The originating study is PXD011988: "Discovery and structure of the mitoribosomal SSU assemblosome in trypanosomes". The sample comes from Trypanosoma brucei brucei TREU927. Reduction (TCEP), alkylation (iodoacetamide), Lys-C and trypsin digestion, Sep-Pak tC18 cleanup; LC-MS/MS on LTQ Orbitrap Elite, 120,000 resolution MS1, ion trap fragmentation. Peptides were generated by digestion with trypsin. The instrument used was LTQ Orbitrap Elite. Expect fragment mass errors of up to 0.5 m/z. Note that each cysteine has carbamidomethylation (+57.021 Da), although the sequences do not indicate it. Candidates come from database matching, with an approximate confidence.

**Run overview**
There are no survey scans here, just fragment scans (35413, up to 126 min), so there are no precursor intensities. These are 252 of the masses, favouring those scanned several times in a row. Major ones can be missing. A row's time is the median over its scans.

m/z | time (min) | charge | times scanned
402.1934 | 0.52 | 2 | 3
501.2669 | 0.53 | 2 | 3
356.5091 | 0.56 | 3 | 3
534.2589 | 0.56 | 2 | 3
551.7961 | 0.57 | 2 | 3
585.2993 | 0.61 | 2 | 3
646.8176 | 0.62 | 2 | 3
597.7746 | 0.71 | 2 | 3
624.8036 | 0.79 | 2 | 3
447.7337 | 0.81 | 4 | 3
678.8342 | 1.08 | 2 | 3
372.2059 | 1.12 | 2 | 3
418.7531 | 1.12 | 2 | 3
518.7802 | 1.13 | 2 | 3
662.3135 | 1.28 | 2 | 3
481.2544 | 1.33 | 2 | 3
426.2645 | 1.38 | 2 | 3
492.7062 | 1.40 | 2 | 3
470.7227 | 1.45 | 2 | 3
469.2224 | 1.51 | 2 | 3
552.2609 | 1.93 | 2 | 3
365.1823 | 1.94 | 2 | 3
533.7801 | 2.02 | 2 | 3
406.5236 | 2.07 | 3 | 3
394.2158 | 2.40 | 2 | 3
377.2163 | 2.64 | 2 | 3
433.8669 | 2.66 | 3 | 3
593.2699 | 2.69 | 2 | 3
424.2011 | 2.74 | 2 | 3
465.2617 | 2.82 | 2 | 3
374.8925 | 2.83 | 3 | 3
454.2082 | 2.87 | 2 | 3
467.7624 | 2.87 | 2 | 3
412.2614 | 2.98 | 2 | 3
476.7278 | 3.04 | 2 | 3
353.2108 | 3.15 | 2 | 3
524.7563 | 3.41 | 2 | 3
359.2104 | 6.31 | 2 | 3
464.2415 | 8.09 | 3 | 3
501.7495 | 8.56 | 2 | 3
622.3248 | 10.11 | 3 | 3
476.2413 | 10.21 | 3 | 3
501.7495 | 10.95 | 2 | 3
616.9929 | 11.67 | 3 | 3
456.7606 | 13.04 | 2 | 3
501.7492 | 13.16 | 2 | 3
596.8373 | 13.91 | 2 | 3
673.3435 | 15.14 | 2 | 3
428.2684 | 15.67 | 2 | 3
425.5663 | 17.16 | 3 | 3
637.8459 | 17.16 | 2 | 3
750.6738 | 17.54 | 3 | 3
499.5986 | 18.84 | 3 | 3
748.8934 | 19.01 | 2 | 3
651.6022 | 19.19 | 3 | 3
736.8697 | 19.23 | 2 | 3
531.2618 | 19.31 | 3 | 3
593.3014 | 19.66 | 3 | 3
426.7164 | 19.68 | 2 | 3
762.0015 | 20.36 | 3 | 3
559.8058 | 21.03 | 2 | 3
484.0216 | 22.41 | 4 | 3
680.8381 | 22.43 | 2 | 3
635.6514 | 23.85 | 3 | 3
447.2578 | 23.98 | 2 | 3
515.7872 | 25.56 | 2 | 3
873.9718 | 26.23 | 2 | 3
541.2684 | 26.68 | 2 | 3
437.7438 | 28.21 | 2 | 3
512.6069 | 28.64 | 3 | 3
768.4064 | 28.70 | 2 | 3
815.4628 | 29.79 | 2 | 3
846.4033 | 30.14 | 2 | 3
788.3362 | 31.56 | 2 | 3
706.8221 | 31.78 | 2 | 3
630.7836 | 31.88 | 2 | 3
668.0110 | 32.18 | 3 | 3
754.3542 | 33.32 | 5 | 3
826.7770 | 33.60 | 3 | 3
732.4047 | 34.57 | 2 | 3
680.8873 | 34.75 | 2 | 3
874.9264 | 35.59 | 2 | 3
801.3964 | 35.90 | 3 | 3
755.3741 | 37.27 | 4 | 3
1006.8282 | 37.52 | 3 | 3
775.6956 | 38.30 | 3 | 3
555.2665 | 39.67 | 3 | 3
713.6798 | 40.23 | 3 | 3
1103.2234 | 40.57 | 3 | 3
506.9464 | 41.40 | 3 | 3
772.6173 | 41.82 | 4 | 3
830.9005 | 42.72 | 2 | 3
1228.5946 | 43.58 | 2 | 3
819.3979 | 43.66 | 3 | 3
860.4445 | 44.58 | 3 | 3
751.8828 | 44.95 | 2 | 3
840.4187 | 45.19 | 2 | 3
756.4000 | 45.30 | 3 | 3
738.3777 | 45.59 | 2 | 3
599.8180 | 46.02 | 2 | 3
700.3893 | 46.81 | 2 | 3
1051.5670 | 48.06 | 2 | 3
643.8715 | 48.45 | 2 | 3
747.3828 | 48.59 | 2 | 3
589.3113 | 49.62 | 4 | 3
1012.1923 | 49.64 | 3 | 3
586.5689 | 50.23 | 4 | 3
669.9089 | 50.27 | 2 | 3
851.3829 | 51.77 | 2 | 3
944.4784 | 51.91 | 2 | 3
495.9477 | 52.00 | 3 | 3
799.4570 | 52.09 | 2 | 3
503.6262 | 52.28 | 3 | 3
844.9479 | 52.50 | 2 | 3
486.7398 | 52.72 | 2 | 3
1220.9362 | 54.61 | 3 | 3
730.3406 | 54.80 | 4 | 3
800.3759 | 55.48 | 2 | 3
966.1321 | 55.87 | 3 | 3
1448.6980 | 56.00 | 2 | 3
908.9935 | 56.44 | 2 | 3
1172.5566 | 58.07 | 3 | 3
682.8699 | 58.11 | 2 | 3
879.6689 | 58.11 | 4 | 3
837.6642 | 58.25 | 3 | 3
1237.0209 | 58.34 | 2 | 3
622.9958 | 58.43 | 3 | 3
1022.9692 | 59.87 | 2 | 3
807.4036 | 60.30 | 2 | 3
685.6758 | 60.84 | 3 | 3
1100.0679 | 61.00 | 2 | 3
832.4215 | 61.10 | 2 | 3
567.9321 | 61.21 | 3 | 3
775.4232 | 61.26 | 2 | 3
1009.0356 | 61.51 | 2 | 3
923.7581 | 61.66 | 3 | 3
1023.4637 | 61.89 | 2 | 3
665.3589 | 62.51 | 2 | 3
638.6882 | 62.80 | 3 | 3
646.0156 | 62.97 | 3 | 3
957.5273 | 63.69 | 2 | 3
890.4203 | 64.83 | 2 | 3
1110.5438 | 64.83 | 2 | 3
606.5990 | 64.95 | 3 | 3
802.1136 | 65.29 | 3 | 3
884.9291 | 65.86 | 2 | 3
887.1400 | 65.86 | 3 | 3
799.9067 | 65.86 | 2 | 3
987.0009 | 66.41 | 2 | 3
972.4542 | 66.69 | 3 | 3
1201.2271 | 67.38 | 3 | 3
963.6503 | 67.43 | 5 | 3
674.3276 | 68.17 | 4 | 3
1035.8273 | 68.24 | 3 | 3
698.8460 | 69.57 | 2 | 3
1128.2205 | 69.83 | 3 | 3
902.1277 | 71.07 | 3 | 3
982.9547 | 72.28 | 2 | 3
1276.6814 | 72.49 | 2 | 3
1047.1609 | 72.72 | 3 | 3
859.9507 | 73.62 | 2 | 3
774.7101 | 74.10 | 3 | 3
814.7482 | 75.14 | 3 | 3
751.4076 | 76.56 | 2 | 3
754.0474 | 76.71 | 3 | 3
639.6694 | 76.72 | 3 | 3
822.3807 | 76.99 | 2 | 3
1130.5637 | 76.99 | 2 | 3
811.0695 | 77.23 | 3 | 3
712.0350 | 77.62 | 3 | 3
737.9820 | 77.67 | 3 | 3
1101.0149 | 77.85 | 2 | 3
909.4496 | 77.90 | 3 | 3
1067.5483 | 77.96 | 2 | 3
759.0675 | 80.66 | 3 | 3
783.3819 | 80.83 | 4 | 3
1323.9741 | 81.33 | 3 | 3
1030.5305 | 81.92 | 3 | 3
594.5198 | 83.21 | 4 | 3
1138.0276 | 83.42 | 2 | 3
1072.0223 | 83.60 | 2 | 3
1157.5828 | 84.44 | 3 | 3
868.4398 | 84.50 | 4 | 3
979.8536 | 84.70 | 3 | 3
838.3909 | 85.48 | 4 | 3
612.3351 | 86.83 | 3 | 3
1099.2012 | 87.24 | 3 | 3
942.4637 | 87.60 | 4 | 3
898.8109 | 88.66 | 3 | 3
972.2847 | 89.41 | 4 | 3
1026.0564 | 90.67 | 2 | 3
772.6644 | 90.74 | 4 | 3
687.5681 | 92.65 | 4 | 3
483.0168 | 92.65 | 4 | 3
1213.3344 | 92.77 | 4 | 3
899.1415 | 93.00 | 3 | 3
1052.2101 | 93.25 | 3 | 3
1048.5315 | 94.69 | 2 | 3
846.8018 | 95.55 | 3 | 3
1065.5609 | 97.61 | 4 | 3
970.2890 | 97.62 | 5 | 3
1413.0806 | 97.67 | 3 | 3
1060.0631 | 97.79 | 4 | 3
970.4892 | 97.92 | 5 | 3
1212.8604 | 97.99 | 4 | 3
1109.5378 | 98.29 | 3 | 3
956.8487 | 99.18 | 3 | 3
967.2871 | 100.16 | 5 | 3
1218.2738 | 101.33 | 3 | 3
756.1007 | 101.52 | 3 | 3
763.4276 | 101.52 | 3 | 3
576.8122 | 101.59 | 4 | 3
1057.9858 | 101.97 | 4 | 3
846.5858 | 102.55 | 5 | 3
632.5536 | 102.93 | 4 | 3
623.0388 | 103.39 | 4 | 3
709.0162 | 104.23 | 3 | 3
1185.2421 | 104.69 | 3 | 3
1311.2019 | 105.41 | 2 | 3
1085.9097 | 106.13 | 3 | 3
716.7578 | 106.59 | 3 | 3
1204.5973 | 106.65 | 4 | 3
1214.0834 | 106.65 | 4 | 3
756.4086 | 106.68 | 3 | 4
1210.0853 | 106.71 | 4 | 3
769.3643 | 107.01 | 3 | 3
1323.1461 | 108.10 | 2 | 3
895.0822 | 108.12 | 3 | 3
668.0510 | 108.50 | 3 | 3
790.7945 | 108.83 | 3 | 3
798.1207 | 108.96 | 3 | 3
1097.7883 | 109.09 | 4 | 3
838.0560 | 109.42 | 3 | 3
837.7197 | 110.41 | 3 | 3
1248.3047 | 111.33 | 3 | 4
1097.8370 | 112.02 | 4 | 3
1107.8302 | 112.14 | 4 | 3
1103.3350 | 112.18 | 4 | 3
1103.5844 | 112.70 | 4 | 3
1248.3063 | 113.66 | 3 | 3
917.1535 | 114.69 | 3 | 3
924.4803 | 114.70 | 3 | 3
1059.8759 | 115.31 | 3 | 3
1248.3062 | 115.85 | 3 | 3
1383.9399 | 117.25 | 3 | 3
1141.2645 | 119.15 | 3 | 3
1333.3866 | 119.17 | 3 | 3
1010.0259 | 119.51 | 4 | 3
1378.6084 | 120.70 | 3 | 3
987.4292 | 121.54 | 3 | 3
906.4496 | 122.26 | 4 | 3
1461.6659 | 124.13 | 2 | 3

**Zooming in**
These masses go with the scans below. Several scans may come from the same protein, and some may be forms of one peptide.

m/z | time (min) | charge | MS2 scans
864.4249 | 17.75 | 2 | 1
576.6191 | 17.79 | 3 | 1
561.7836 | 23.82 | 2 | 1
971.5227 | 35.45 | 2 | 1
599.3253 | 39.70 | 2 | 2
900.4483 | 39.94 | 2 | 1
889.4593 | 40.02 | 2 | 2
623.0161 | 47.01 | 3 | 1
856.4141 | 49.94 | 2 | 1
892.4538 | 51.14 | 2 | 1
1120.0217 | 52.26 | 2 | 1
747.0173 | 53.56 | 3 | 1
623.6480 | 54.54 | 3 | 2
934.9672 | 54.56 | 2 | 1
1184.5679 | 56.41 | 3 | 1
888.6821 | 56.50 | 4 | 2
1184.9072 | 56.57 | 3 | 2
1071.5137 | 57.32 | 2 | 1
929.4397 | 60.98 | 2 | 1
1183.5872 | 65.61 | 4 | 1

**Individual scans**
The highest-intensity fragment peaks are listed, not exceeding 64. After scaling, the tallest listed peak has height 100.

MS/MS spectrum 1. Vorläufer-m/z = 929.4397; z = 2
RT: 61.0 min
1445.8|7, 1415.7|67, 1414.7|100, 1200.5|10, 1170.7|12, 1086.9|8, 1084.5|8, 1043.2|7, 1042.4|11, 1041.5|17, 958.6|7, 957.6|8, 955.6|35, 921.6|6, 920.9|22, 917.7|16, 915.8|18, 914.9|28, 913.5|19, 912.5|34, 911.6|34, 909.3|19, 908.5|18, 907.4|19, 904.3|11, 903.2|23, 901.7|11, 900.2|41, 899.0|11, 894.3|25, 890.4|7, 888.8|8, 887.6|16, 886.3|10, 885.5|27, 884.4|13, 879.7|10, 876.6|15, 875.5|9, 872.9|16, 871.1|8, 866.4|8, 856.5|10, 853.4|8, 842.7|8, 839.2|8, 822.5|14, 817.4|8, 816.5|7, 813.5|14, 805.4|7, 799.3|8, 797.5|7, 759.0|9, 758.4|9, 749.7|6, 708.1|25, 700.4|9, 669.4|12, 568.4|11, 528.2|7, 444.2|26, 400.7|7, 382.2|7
Ion assignments: y3 (382.2) | y4 (568.4) | y5 (669.4) | y6 (797.5) | y7 (912.5) | y8 (1041.5) | y9 (1170.7) | y11 (1414.7) | y11++ (708.1) | y12++ (758.4) | y13++ (822.5) | b4 (444.2) | b7 (817.4) | b7-H2O (799.3) | y7 M+1 (913.5) | y8 M+1 (1042.4) | y11 M+1 (1415.7)
Peptide: VDQTPFEEDQTWLLH
Assignment confidence: 99%
Alternative assignments: none in contention
From: LysM domain-containing protein (Tb05.45E22.300, Q57Z45)

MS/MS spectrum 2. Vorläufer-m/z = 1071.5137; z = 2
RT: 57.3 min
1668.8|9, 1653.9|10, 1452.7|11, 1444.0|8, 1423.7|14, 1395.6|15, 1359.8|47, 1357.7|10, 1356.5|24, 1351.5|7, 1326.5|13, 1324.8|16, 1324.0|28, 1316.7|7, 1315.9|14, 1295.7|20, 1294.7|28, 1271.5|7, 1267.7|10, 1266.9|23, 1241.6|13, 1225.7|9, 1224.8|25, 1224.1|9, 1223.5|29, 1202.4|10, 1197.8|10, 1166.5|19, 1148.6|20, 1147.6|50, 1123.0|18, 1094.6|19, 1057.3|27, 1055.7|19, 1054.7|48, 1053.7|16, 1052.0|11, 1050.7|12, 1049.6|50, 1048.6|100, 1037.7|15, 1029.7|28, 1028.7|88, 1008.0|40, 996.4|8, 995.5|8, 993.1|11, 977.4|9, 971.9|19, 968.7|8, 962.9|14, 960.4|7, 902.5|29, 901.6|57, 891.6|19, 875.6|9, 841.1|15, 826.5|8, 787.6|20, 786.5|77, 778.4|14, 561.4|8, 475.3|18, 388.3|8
Ion assignments: y3 (388.3) | y4 (475.3) | y7 (786.5) | y8 (901.6) | y9 (1048.6) | y10 (1147.6) | y11 (1294.7) | y12 (1423.7) | y14 (1653.9) | y17++ (971.9) | b9 (995.5) | b10 (1094.6) | b11 (1241.6) | b12 (1356.5) | y15-H2O++ (875.6) | b9-H2O (977.4) | b11-H2O (1223.5) | y7 M+1 (787.6) | y8 M+1 (902.5) | y9 M+1 (1049.6) | y10 M+1 (1148.6) | y11 M+1 (1295.7) | b12 M+1 (1357.7)
Peptide: VTSSNDDEFVFDPTLSIQK
Assignment confidence: 99%
Alternative assignments: none in contention
From: Uncharacterized protein (Tb07.27M11.140, Q57WU2)

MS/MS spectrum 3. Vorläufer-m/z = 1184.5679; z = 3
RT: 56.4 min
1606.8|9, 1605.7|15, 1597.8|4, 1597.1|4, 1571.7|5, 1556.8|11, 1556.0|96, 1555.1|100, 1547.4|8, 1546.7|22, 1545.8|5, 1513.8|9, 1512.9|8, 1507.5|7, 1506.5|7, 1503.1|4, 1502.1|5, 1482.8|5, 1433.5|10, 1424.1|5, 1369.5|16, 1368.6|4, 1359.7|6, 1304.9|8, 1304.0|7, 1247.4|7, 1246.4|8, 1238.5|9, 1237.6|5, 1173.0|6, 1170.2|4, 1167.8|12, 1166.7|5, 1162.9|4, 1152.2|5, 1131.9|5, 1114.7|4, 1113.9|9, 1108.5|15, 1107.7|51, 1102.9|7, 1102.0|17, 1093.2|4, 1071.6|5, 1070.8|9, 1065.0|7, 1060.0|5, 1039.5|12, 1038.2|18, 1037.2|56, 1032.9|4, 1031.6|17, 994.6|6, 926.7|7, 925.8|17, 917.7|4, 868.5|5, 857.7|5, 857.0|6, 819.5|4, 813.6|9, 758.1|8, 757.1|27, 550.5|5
Ion assignments: y4 (550.5) | y12 (1512.9) | y12++ (757.1) | y13++ (813.6) | y14++ (857.0) | y15++ (925.8) | y18++ (1131.9) | y21++ (1304.0) | y24++ (1506.5) | y25++ (1555.1) | y25+++ (1037.2) | y26++ (1605.7) | y26+++ (1070.8) | b24++ (1433.5) | b13-H2O (1571.7) | y12 M+1 (1513.8)
Peptide: VDQTPFEEDQTWLLHSIPVQQLEMHHHEK
Assignment confidence: 99%
Alternative assignments: none in contention
From: LysM domain-containing protein (Tb05.45E22.300, Q57Z45)

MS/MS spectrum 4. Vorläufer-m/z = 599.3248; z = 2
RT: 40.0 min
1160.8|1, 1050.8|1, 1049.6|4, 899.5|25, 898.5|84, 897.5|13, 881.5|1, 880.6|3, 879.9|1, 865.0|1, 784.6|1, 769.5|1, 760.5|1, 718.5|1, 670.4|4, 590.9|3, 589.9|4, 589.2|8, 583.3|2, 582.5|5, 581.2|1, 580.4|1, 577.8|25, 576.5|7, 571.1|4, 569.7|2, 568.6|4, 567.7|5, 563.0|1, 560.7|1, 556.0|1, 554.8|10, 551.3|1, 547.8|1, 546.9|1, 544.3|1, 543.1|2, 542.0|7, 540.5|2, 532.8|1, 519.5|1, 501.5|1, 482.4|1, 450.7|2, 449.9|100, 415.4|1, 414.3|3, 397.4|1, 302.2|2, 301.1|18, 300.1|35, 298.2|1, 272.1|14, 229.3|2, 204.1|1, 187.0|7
Ion assignments: y4 (414.3) | y6 (670.4) | y8 (898.5) | y8++ (449.9) | b2 (300.1) | b7 (897.5) | a2 or y5++ (272.1) | y4 M+1 (415.4) | y8 M+1 (899.5)
Peptide: LWPMQQIPGK
Assignment confidence: 99%
Alternative assignments: none in contention
From: LysM domain-containing protein (Tb05.45E22.300, Q57Z45)

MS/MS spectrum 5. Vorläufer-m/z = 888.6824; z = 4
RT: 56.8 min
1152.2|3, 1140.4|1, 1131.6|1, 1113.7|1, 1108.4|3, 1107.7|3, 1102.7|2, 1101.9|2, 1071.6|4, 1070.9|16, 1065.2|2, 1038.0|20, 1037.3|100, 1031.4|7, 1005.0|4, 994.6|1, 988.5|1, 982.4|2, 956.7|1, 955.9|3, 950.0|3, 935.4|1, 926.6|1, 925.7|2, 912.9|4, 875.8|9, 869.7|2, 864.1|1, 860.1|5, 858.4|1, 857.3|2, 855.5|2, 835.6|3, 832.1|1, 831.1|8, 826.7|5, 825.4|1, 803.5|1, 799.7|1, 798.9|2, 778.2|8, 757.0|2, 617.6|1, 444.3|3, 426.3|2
Same neutral mass as scan 3, at another charge and at about the same time. Shared peaks include scan 3's y14++, y25+++ and y26+++.
Ion assignments: y14++ (857.3) | y20+++ (831.1) | y25+++ (1037.3) | y26+++ (1070.9) | b4 (444.3)
Peptide: VDQTPFEEDQTWLLHSIPVQQLEMHHHEK
Assignment confidence: 90%
Alternative assignments: none in contention
From: LysM domain-containing protein (Tb05.45E22.300, Q57Z45)

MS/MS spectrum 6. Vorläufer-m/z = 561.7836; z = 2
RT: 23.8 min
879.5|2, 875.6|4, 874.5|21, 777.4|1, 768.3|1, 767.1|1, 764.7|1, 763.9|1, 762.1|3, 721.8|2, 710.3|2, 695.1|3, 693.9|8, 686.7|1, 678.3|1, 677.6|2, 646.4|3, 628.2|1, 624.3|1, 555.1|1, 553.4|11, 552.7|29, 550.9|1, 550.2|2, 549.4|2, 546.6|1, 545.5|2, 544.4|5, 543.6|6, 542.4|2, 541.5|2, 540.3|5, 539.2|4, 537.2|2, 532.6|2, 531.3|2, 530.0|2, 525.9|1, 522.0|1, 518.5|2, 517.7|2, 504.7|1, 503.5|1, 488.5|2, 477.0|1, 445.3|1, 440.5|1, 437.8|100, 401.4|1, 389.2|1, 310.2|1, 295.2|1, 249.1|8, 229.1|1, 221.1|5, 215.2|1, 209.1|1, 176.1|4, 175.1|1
Ion assignments: y4 (518.5) | y5 (646.4) | y7 (874.5) | y7++ (437.8) | y8++ (488.5) | b2 (249.1) | a2 (221.1) | parent-H2O++ (552.7) | y7 M+1 (875.6)
Peptide: FTPMQETLR
Assignment confidence: 99%
Alternative assignments: none in contention
From: NAD-dependent epimerase/dehydratase domain-containing protein (Tb04.2L9.850, Q581S7)

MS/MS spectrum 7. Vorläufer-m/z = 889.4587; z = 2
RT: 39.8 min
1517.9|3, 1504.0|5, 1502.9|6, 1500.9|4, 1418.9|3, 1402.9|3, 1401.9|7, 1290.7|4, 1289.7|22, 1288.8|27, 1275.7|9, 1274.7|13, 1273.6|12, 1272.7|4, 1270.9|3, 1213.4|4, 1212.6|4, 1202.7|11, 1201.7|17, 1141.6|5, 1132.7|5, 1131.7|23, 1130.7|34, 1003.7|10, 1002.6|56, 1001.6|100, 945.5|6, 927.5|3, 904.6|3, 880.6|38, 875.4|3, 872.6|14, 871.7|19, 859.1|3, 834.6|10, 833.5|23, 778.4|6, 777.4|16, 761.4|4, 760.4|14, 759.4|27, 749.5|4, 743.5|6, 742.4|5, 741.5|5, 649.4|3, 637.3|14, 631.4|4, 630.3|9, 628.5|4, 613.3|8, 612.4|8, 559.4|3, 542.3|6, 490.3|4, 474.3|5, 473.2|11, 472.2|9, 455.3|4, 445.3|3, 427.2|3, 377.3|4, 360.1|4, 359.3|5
Ion assignments: y4 (474.3) | y5 (637.3) | y7 (833.5) | y8 (904.6) | y9 (1001.6) | y10 (1130.7) | y11 (1201.7) | y12 (1288.8) | y14 (1502.9) | b3 (377.3) | b4 (490.3) | b7 (777.4) | b9 (945.5) | b11 (1141.6) | b13 (1418.9) | b14 (1517.9) | y12-H2O (1270.9) | b3-H2O (359.3) | b4-H2O (472.2) | b4-NH3 (473.2) | b5-H2O (559.4) | b6-H2O (630.3) | b7-H2O (759.4) | b9-H2O (927.5) | b14-NH3 (1500.9) | a7 (749.5) | parent-H2O++ (880.6) | b7 M+1 (778.4) | y7 M+1 (834.6) | y9 M+1 (1002.6) | y10 M+1 (1131.7) | y11 M+1 (1202.7) | y12 M+1 (1289.7) | y14 M+1 (1504.0)
Peptide: QFTISAEPAPVYNVNK
Assignment confidence: 99%
Alternative assignments: none in contention
From: LysM domain-containing protein (Tb05.45E22.300, Q57Z45)

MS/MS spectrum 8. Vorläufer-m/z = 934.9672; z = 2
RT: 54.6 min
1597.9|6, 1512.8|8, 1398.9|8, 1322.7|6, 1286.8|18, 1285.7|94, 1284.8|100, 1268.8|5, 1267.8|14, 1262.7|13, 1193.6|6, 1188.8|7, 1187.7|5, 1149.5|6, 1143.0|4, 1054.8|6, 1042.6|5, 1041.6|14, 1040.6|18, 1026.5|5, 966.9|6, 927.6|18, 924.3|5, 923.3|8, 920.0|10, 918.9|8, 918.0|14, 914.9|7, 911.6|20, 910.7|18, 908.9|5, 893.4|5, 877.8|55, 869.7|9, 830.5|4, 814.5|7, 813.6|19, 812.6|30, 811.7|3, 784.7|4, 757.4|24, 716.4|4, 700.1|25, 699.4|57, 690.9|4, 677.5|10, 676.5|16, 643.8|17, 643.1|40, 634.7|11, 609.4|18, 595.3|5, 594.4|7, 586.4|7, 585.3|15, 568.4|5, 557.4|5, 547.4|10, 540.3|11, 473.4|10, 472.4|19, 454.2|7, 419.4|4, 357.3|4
Ion assignments: y3 (419.4) | y4 (547.4) | y5 (676.5) | y7 (927.6) | y8 (1040.6) | y9 (1187.7) | y9++ (594.4) | y10 (1284.8) | y10++ (643.1) | y11++ (699.4) | y12 (1512.8) | y14++ (877.8) | b3 (357.3) | b4 (472.4) | b5 (585.3) | b10 (1193.6) | b11 (1322.7) | b13 (1597.9) | y10-NH3 (1267.8) | b4-H2O (454.2) | b5-NH3 (568.4) | a5 (557.4) | b5 M+1 (586.4) | y8 M+1 (1041.6) | y10-NH3 M+1 (1268.8) | y10 M+1 (1285.7)
Peptide: DLQDLPFINHEQFPR
Assignment confidence: 99%
Alternative assignments: none in contention
From: LysM domain-containing protein (Tb05.45E22.300, Q57Z45)

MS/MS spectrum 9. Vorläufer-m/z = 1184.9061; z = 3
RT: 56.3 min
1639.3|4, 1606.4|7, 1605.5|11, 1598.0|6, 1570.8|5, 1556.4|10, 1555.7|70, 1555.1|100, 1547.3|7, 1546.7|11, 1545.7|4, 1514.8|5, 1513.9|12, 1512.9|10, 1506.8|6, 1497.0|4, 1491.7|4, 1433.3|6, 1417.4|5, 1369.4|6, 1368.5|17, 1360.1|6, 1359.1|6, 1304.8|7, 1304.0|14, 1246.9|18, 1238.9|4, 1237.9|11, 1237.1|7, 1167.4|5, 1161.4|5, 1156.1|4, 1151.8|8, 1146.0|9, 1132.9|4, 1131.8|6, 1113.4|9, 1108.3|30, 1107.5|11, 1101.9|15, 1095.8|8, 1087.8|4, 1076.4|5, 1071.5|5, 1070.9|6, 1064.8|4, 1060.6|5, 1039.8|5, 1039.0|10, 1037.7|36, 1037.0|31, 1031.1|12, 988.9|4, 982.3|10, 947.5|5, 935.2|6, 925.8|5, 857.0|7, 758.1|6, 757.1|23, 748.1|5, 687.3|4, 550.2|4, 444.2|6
Ion assignments: y4 (550.2) | y5 (687.3) | y7 (947.5) | y8 (1060.6) | y12 (1513.9) | y16++ (982.3) | y17++ (1039.0) | y20++ (1246.9) | y23++ (1433.3) | y24++ (1506.8) | y25++ (1555.1) | y25+++ (1037.0) | y26++ (1605.5) | b4 (444.2) | b23++ (1368.5) | b26++ (1570.8) | b27++ (1639.3) | y20-H2O++ or b21-H2O++ (1237.9) | b22++ or y21++ (1304.0) | y25-H2O++ or y25-NH3++ (1546.7) | y12 M+1 (1514.8)
Peptide: VDQTPFEEDQTWLLHSIPVQQ(deam)LEMHHHEK
Assignment confidence: 40%
Alternative assignments: VDQTPFEEDQTWLLHSIPVQ(deam)QLEMHHHEK [35%]; VDQTPFEEDQ(deam)TWLLHSIPVQQLEMHHHEK [10%]; none of these [15%]
The site of the modification is ambiguous.
From: LysM domain-containing protein (Tb05.45E22.300, Q57Z45)

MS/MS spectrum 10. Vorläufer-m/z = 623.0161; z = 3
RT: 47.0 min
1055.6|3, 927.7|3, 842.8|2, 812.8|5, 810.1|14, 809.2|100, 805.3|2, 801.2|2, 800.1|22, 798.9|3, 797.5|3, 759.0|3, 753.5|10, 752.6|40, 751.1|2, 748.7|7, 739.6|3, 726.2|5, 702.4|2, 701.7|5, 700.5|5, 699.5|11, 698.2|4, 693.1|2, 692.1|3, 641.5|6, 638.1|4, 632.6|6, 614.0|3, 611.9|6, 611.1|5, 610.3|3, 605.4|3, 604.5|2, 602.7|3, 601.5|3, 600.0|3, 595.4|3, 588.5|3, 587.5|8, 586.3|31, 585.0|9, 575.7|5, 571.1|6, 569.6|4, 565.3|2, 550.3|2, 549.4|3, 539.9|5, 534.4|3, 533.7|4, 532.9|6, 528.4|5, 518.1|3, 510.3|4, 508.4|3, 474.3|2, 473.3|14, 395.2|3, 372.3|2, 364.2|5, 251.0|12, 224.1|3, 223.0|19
Ion assignments: y3 (372.3) | y4 (473.3) | y5 (586.3) | y6 (699.5) | y8 (927.7) | y13++ (752.6) | y14++ (809.2) | b2 (251.0) | b3 (364.2) | b9 (1055.6) | b9++ (528.4) | b10++ (585.0) | b11++ (641.5) | y14-H2O++ (800.1) | a2 (223.0) | y4 M+1 (474.3) | y6 M+1 (700.5)
Peptide: SYLTQHPIDILITQPK
Assignment confidence: 99%
Alternative assignments: none in contention
From: Uncharacterized protein (Tb07.27M11.140, Q57WU2)

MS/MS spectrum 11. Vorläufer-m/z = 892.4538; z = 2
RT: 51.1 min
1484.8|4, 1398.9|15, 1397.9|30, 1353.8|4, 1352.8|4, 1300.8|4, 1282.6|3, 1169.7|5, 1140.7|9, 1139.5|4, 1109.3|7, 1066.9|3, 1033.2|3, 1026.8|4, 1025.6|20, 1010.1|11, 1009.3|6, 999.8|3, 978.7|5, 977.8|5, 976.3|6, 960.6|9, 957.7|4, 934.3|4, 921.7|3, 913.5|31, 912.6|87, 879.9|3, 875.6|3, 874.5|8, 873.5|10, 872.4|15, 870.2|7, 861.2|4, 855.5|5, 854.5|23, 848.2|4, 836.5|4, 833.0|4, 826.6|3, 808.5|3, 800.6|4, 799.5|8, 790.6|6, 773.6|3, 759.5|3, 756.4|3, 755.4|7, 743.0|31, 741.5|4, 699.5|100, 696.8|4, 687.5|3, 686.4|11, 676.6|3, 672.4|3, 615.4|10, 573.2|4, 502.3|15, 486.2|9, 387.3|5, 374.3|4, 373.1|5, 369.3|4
Ion assignments: y3 (374.3) | y4 (502.3) | y5 (615.4) | y6 (686.4) | y8 (912.6) | y9 (1025.6) | y10 (1140.7) | y11 (1300.8) | y12 (1397.9) | y12++ (699.5) | y13 (1484.8) | y13++ (743.0) | y14++ (799.5) | b4 (387.3) | b7 (759.5) | b8 (872.4) | b11 (1169.7) | b4-H2O (369.3) | b7-H2O (741.5) | b8-H2O (854.5) | y6 M+1 (687.5) | b8-H2O M+1 (855.5) | b8 M+1 (873.5) | y8 M+1 (913.5) | y9 M+1 (1026.8) | y12 M+1 (1398.9)
Peptide: VSLSPCDLPEALQQAR
Assignment confidence: 99%
Alternative assignments: none in contention
From: Uncharacterized protein (Tb07.27M11.140, Q57WU2)

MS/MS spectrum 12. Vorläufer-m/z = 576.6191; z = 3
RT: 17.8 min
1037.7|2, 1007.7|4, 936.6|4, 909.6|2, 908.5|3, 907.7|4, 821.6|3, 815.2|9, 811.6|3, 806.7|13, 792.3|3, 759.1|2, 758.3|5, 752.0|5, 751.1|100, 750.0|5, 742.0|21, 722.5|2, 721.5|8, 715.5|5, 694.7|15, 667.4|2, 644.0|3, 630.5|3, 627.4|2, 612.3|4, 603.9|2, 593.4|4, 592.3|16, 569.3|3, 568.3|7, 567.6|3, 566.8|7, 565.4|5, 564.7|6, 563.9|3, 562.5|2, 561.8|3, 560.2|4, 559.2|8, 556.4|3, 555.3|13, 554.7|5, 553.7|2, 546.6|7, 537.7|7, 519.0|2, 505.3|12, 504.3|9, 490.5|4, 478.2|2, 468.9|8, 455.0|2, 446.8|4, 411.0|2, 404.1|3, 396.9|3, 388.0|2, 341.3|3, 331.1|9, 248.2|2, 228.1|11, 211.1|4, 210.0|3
Ion assignments: y2 (248.2) | y5 (505.3) | y6 (592.3) | y7 (721.5) | y8 (792.3) | y8++ (396.9) | y12++ (644.0) | y13++ (694.7) | y14++ (751.1) | y15++ (815.2) | b2 (228.1) | b3 (341.3) | b7 (821.6) | b8 (936.6) | b8++ (468.9) | b9 (1007.7) | b9++ (504.3) | b11++ (612.3) | y14-H2O++ (742.0) | b2-NH3 (211.1) | y6 M+1 (593.4) | y7 M+1 (722.5)
Peptide: VQITHLEDAESGAETK
Assignment confidence: 99%
Alternative assignments: none in contention
From: Uncharacterized protein (Tb07.27M11.140, Q57WU2)

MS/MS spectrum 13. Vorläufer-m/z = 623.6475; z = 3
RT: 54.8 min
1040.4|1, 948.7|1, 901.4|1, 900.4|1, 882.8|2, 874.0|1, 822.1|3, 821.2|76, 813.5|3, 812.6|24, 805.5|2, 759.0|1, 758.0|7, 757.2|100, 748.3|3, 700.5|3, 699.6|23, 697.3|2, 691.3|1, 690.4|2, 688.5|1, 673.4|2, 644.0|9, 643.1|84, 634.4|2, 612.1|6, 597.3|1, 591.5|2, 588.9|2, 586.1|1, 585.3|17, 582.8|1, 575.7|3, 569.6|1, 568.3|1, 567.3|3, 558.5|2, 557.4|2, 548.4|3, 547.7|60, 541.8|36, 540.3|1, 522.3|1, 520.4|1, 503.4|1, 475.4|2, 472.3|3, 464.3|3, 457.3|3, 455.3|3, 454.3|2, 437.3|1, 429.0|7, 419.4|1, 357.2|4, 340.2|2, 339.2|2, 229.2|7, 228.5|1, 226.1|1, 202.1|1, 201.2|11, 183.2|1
The same neutral mass as scan 8, at another charge and at about the same time. The peaks in common include scan 8's b3, b4, b5, y10++ and y11++.
Ion assignments: y7++ (464.3) | y10++ (643.1) | y10+++ (429.0) | y11++ (699.6) | y12++ (757.2) | y13++ (821.2) | y13+++ (547.7) | b2 (229.2) | b3 (357.2) | b4 (472.3) | b5 (585.3) | b5-H2O (567.3) | a2 (201.2) | a5 (557.4) | b5-H2O M+1 (568.3)
Peptide: DLQDLPFINHEQFPR
Assignment confidence: 99%
Alternative assignments: none in contention
From: LysM domain-containing protein (Tb05.45E22.300, Q57Z45)

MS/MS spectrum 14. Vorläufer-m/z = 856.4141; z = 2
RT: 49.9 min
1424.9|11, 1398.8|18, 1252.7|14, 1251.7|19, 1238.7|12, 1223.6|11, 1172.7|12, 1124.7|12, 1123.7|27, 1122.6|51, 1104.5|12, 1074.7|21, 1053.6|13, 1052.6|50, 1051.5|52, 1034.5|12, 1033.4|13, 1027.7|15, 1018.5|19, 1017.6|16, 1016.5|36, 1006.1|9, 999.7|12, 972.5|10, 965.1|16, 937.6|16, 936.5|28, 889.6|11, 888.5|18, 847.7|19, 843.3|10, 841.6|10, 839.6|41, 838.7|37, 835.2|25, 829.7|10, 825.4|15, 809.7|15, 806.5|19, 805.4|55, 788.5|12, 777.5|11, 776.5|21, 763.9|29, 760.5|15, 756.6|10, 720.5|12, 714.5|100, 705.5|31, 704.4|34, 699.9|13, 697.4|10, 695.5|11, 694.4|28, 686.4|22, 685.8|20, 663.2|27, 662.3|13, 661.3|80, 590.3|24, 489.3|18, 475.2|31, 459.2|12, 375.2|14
Ion assignments: y3 (375.2) | y4 (489.3) | y6 (704.4) | y7 (805.4) | y8 (936.5) | y9 (1051.5) | y10 (1122.6) | y11 (1251.7) | y12++ (699.9) | y13++ (756.6) | b6 (661.3) | b7 (776.5) | b11 (1223.6) | y5 or b5 (590.3) | b10-H2O or y10-H2O (1104.5) | parent-H2O++ (847.7) | b6 M+1 (662.3) | b7 M+1 (777.5) | y7 M+1 (806.5) | y8 M+1 (937.6) | y10 M+1 (1123.7) | y11 M+1 (1252.7)
Peptide: LSIFEADMTNTNSLR
Assignment confidence: 90%
Alternative assignments: none in contention
From: NAD-dependent epimerase/dehydratase domain-containing protein (Tb04.2L9.850, Q581S7)

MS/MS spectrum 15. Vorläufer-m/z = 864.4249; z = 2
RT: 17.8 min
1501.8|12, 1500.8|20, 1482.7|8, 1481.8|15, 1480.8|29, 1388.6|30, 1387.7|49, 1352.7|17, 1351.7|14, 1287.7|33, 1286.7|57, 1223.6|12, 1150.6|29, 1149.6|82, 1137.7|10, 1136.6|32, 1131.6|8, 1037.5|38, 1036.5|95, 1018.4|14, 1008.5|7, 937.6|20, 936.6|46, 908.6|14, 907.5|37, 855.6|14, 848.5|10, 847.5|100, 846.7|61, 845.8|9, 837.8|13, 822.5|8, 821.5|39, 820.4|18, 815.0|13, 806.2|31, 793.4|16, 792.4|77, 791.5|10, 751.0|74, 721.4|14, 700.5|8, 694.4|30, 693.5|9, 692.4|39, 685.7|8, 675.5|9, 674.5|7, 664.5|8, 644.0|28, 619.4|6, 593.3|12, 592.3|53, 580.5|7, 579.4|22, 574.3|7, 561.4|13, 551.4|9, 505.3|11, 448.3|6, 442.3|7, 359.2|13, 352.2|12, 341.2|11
Same neutral mass as scan 12, at another charge and at about the same time. Shared peaks include that scan's y5, y6, y7, y8, y12++, y13++, y14++ and y15++.
Ion assignments: y4 (448.3) | y5 (505.3) | y6 (592.3) | y7 (721.4) | y8 (792.4) | y9 (907.5) | y10 (1036.5) | y11 (1149.6) | y12 (1286.7) | y12++ (644.0) | y13 (1387.7) | y13++ (694.4) | y14 (1500.8) | y14++ (751.0) | y15++ (815.0) | b3 (341.2) | b4 (442.3) | b5 (579.4) | b6 (692.4) | b7 (821.5) | b8 (936.6) | b10 (1136.6) | b11 (1223.6) | b13 (1351.7) | b14 (1480.8) | b15++ (791.5) | y3-H2O (359.2) | y6-H2O (574.3) | y10-H2O (1018.4) | y11-H2O (1131.6) | b5-H2O (561.4) | b6-H2O (674.5) | b6-NH3 (675.5) | a5 (551.4) | a6 (664.5) | parent-H2O++ (855.6) | b5 M+1 (580.5) | y6 M+1 (593.3) | b6 M+1 (693.5) | y8 M+1 (793.4) | b7 M+1 (822.5) | y9 M+1 (908.6) | b8 M+1 (937.6) | y10 M+1 (1037.5) | b10 M+1 (1137.7) | y11 M+1 (1150.6) | y12 M+1 (1287.7) | y13 M+1 (1388.6) | b14 M+1 (1481.8) | y14 M+1 (1501.8)
Peptide: VQITHLEDAESGAETK
Assignment confidence: 99%
Alternative assignments: none in contention
From: Uncharacterized protein (Tb07.27M11.140, Q57WU2)

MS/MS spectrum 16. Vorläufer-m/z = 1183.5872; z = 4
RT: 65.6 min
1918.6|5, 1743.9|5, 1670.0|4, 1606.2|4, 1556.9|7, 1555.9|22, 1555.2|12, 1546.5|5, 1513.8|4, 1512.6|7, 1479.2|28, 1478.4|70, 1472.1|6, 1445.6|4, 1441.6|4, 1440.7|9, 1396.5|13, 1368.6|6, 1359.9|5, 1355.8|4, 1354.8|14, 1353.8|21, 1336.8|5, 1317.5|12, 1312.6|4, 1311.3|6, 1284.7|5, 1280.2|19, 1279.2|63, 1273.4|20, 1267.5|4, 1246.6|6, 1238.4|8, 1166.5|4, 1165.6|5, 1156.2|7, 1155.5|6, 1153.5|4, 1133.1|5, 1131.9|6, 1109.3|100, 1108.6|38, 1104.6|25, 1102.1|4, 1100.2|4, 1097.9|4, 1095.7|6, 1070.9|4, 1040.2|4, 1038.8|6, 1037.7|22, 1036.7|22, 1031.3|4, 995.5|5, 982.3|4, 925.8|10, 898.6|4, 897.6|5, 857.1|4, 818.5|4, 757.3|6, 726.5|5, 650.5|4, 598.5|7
Ion assignments: y6 (818.5) | y10 (1317.5) | y15++ (925.8) | y22++ (1368.6) | y25++ (1555.2) | y27++ (1670.0) | y32+++ (1279.2) | y37+++ (1478.4) | b7 (897.6) | b36+++ (1440.7) | y32-H2O+++ or y32-NH3+++ (1273.4) | y34-H2O+++ or y34-NH3+++ (1353.8) | y35-NH3+++ or y35-H2O+++ (1396.5)
Peptide: LWPMQQIPGKVDQTPFEEDQTWLLHSIPVQQ(deam)LEMHHHEK
Assignment confidence: 40%
Alternative assignments: LWPMQQIPGKVDQTPFEEDQTWLLHSIPVQ(deam)QLEMHHHEK [40%]; LWPMQQIPGKVDQTPFEEDQ(deam)TWLLHSIPVQQLEMHHHEK [5%]; none of these [15%]
From: LysM domain-containing protein (Tb05.45E22.300, Q57Z45)

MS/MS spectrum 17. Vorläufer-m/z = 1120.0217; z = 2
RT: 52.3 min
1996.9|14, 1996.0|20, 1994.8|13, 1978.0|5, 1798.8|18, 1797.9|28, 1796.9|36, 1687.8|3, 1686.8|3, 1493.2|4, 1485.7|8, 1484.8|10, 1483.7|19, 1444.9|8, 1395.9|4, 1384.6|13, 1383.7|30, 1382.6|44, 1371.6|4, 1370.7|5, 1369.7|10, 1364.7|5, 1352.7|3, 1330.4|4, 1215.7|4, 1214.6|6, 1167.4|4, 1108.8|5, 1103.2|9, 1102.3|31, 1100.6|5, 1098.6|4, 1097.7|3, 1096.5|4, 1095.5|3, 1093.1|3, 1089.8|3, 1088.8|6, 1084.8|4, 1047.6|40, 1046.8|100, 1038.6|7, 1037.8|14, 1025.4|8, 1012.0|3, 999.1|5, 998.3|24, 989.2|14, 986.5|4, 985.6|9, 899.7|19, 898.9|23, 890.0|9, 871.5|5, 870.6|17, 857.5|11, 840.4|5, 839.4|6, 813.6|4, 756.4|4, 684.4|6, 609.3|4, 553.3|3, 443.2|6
Ion assignments: y5 (553.3) | y6 (684.4) | y7 (870.6) | y8 (985.6) | y10 (1214.6) | y12 (1382.6) | y13 (1483.7) | y16 (1796.9) | y16++ (898.9) | y18 (1994.8) | y18++ (998.3) | y19++ (1046.8) | b4 (443.2) | b7 (756.4) | b8 (857.5) | b10 (1025.4) | b13 (1369.7) | b15 (1686.8) | y9-H2O (1095.5) | y9-NH3 (1096.5) | y12-H2O (1364.7) | y16-H2O++ (890.0) | y18-NH3 (1978.0) | y18-H2O++ (989.2) | y19-H2O++ (1037.8) | b6-H2O (609.3) | b8-H2O (839.4) | b11-H2O (1108.8) | b13-NH3 (1352.7) | a11 (1098.6) | y7 M+1 (871.5) | y8 M+1 (986.5) | y9-NH3 M+1 (1097.7) | y10 M+1 (1215.7) | b13 M+1 (1370.7) | y12 M+1 (1383.7) | y13 M+1 (1484.8) | b15 M+1 (1687.8) | y16 M+1 (1797.9) | y18 M+1 (1996.0)
Peptide: FPPTPSETPATQDWMAYTAK
Assignment confidence: 99%
Alternative assignments: none in contention
From: LysM domain-containing protein (Tb05.45E22.300, Q57Z45)

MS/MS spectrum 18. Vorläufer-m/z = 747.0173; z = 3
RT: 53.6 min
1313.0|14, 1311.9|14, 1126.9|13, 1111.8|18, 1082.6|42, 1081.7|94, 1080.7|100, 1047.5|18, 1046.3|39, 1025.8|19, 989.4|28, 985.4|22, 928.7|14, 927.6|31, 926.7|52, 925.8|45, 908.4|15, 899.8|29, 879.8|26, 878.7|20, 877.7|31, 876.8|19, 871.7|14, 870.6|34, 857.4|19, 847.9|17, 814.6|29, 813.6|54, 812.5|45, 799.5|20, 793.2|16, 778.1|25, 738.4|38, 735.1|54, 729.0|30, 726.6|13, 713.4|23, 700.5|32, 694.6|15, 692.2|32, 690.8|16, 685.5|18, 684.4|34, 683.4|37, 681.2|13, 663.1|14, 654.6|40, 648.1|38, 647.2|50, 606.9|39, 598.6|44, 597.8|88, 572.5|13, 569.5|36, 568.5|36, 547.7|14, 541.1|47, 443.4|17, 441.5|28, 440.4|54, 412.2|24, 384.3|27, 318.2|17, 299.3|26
Same neutral mass as scan 17, at another charge. Shared peaks include scan 17's b4, b8 and y8.
Ion assignments: y8 (985.4) | y12++ (692.2) | b4 (443.4) | b8 (857.4) | b16++ (879.8) | y7 or b16-H2O++ (870.6)
Peptide: FPPTPSETPATQDWMAYTAK
Assignment confidence: 90%
Alternative assignments: none in contention
From: LysM domain-containing protein (Tb05.45E22.300, Q57Z45)

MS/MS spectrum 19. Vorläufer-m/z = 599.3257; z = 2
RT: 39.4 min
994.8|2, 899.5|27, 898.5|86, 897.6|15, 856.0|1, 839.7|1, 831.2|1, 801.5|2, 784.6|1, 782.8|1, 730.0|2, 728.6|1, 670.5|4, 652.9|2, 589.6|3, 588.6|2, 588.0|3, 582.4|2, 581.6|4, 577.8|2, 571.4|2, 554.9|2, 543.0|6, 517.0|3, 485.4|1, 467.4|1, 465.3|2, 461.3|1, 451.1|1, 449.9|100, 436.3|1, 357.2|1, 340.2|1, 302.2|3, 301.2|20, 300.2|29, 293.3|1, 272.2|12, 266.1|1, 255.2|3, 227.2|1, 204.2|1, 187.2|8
The same precursor as scan 4. The peaks in common include scan 4's b2, b7, y6, y8 and y8++.
Ion assignments: y2 (204.2) | y6 (670.5) | y7 (801.5) | y8 (898.5) | y8++ (449.9) | y9++ (543.0) | b2 (300.2) | b7 (897.6) | b8 (994.8) | y2-NH3 (187.2) | a2 (272.2) | y8 M+1 (899.5)
Peptide: LWPMQQIPGK
Assignment confidence: 99%
Alternative assignments: none in contention
From: LysM domain-containing protein (Tb05.45E22.300, Q57Z45)

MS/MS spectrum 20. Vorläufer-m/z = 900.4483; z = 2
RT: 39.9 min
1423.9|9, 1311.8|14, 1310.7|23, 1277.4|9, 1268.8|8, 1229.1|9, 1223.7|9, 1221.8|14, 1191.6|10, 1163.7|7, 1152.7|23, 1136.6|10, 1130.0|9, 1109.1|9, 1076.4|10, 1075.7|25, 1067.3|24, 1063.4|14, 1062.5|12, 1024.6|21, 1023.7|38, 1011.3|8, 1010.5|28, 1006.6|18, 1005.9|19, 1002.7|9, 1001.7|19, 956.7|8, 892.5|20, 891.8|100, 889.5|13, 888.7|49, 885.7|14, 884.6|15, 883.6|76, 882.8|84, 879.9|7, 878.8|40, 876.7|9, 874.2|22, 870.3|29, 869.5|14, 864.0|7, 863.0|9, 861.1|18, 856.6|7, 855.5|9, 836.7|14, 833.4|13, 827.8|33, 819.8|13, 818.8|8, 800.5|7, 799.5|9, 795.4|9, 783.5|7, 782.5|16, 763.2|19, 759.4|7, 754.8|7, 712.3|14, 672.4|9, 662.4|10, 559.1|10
Relative to scan 7, this peptide measures about 21.98 Da heavier. Shared peaks include scan 7's y7 and y9. Shifted by that mass: scan 7's b7 to 799.5, b11 to 1163.7, y10 to 1152.7, y11 to 1223.7, y12 to 1310.7.
Ion assignments: y7 (833.4) | y9 (1001.7) | y10 (1152.7) | y11 (1223.7) | y12 (1310.7) | y13 (1423.9) | y14++ (763.2) | y15++ (836.7) | b7 (799.5) | b11 (1163.7) | b7-NH3 (782.5) | parent-H2O++ (891.8) | b7-NH3 M+1 (783.5) | y9 M+1 (1002.7) | y12 M+1 (1311.8)
Peptide: QFTISAEPAPVYNVNK with a sodium ion in place of a proton (+21.982 Da); the site is not settled
Assignment confidence: 90%
Alternative assignments: none in contention
From: LysM domain-containing protein (Tb05.45E22.300, Q57Z45)

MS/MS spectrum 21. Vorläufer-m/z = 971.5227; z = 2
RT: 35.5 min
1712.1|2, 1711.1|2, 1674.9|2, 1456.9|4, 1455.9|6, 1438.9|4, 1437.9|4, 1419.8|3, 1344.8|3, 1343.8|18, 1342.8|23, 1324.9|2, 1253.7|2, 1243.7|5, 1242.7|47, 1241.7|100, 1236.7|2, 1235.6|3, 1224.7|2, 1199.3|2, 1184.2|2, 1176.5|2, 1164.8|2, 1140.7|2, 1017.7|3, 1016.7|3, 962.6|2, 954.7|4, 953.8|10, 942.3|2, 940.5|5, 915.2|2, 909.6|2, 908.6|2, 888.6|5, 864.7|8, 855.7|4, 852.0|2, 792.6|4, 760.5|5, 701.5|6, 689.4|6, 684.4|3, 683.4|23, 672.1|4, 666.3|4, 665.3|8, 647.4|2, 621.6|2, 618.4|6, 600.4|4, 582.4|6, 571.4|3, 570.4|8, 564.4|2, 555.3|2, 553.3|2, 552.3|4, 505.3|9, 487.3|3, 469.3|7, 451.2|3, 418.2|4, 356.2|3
Ion assignments: y4 (418.2) | y5 (505.3) | y6 (618.4) | y7 (689.4) | y8 (760.5) | y9 (888.6) | y10 (1016.7) | y12 (1241.7) | y13 (1342.8) | y13++ (672.1) | y14 (1455.9) | y16++ (792.6) | y18++ (864.7) | y19++ (915.2) | b8 (701.5) | b13 (1253.7) | y12-NH3 (1224.7) | b6-H2O (469.3) | b7-H2O (582.4) | b8-H2O (683.4) | b10-H2O (908.6) | b12-H2O (1164.8) | b15-H2O (1419.8) | y10 M+1 (1017.7) | y12 M+1 (1242.7) | y13 M+1 (1343.8) | y14 M+1 (1456.9)
Peptide: ITGSGALTPQQQAALSSVGR
Assignment confidence: 99%
Alternative assignments: none in contention
From: NAD-dependent epimerase/dehydratase domain-containing protein (Tb04.2L9.850, Q581S7)

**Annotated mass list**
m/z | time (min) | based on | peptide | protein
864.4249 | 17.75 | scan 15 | VQITHLEDAESGAETK | Tb07.27M11.140
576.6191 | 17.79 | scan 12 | VQITHLEDAESGAETK | Tb07.27M11.140
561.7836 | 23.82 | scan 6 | FTPMQETLR | Tb04.2L9.850
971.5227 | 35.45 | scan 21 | ITGSGALTPQQQAALSSVGR | Tb04.2L9.850
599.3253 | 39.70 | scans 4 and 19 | LWPMQQIPGK | Tb05.45E22.300
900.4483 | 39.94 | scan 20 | QFTISAEPAPVYNVNK with a sodium ion in place of a proton (+21.982 Da) (unlocalised) | Tb05.45E22.300
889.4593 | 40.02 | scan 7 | QFTISAEPAPVYNVNK | Tb05.45E22.300
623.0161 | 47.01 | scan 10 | SYLTQHPIDILITQPK | Tb07.27M11.140
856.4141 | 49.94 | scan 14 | LSIFEADMTNTNSLR | Tb04.2L9.850
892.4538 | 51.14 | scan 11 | VSLSPCDLPEALQQAR | Tb07.27M11.140
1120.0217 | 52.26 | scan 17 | FPPTPSETPATQDWMAYTAK | Tb05.45E22.300
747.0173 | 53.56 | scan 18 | FPPTPSETPATQDWMAYTAK | Tb05.45E22.300
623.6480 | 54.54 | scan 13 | DLQDLPFINHEQFPR | Tb05.45E22.300
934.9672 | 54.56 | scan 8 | DLQDLPFINHEQFPR | Tb05.45E22.300
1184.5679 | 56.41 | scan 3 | VDQTPFEEDQTWLLHSIPVQQLEMHHHEK | Tb05.45E22.300
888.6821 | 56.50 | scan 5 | VDQTPFEEDQTWLLHSIPVQQLEMHHHEK | Tb05.45E22.300
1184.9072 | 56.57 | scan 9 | VDQTPFEEDQTWLLHSIPVQQ(deam)LEMHHHEK (site uncertain) | Tb05.45E22.300
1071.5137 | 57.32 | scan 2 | VTSSNDDEFVFDPTLSIQK | Tb07.27M11.140
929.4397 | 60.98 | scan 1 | VDQTPFEEDQTWLLH | Tb05.45E22.300
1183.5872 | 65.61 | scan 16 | LWPMQQIPGKVDQTPFEEDQTWLLHSIPVQQ(deam)LEMHHHEK (uncertain) | Tb05.45E22.300

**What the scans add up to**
- Scans 1, 3, 4, 5, 7, 8, 9, 13, 16, 17, 18, 19 and 20: 7 peptides of LysM domain-containing protein (Tb05.45E22.300, Q57Z45). These scans cover residues 717-736 and 741-810 of its 817 residues.
- Scans 2, 10, 11, 12 and 15: 4 peptides of Uncharacterized protein (Tb07.27M11.140, Q57WU2). These scans cover residues 49-67 and 100-147 of its 360 residues.
- Scans 6, 14 and 21: 3 peptides of NAD-dependent epimerase/dehydratase domain-containing protein (Tb04.2L9.850, Q581S7). These scans cover residues 158-177, 183-197 and 447-455 of its 508 residues.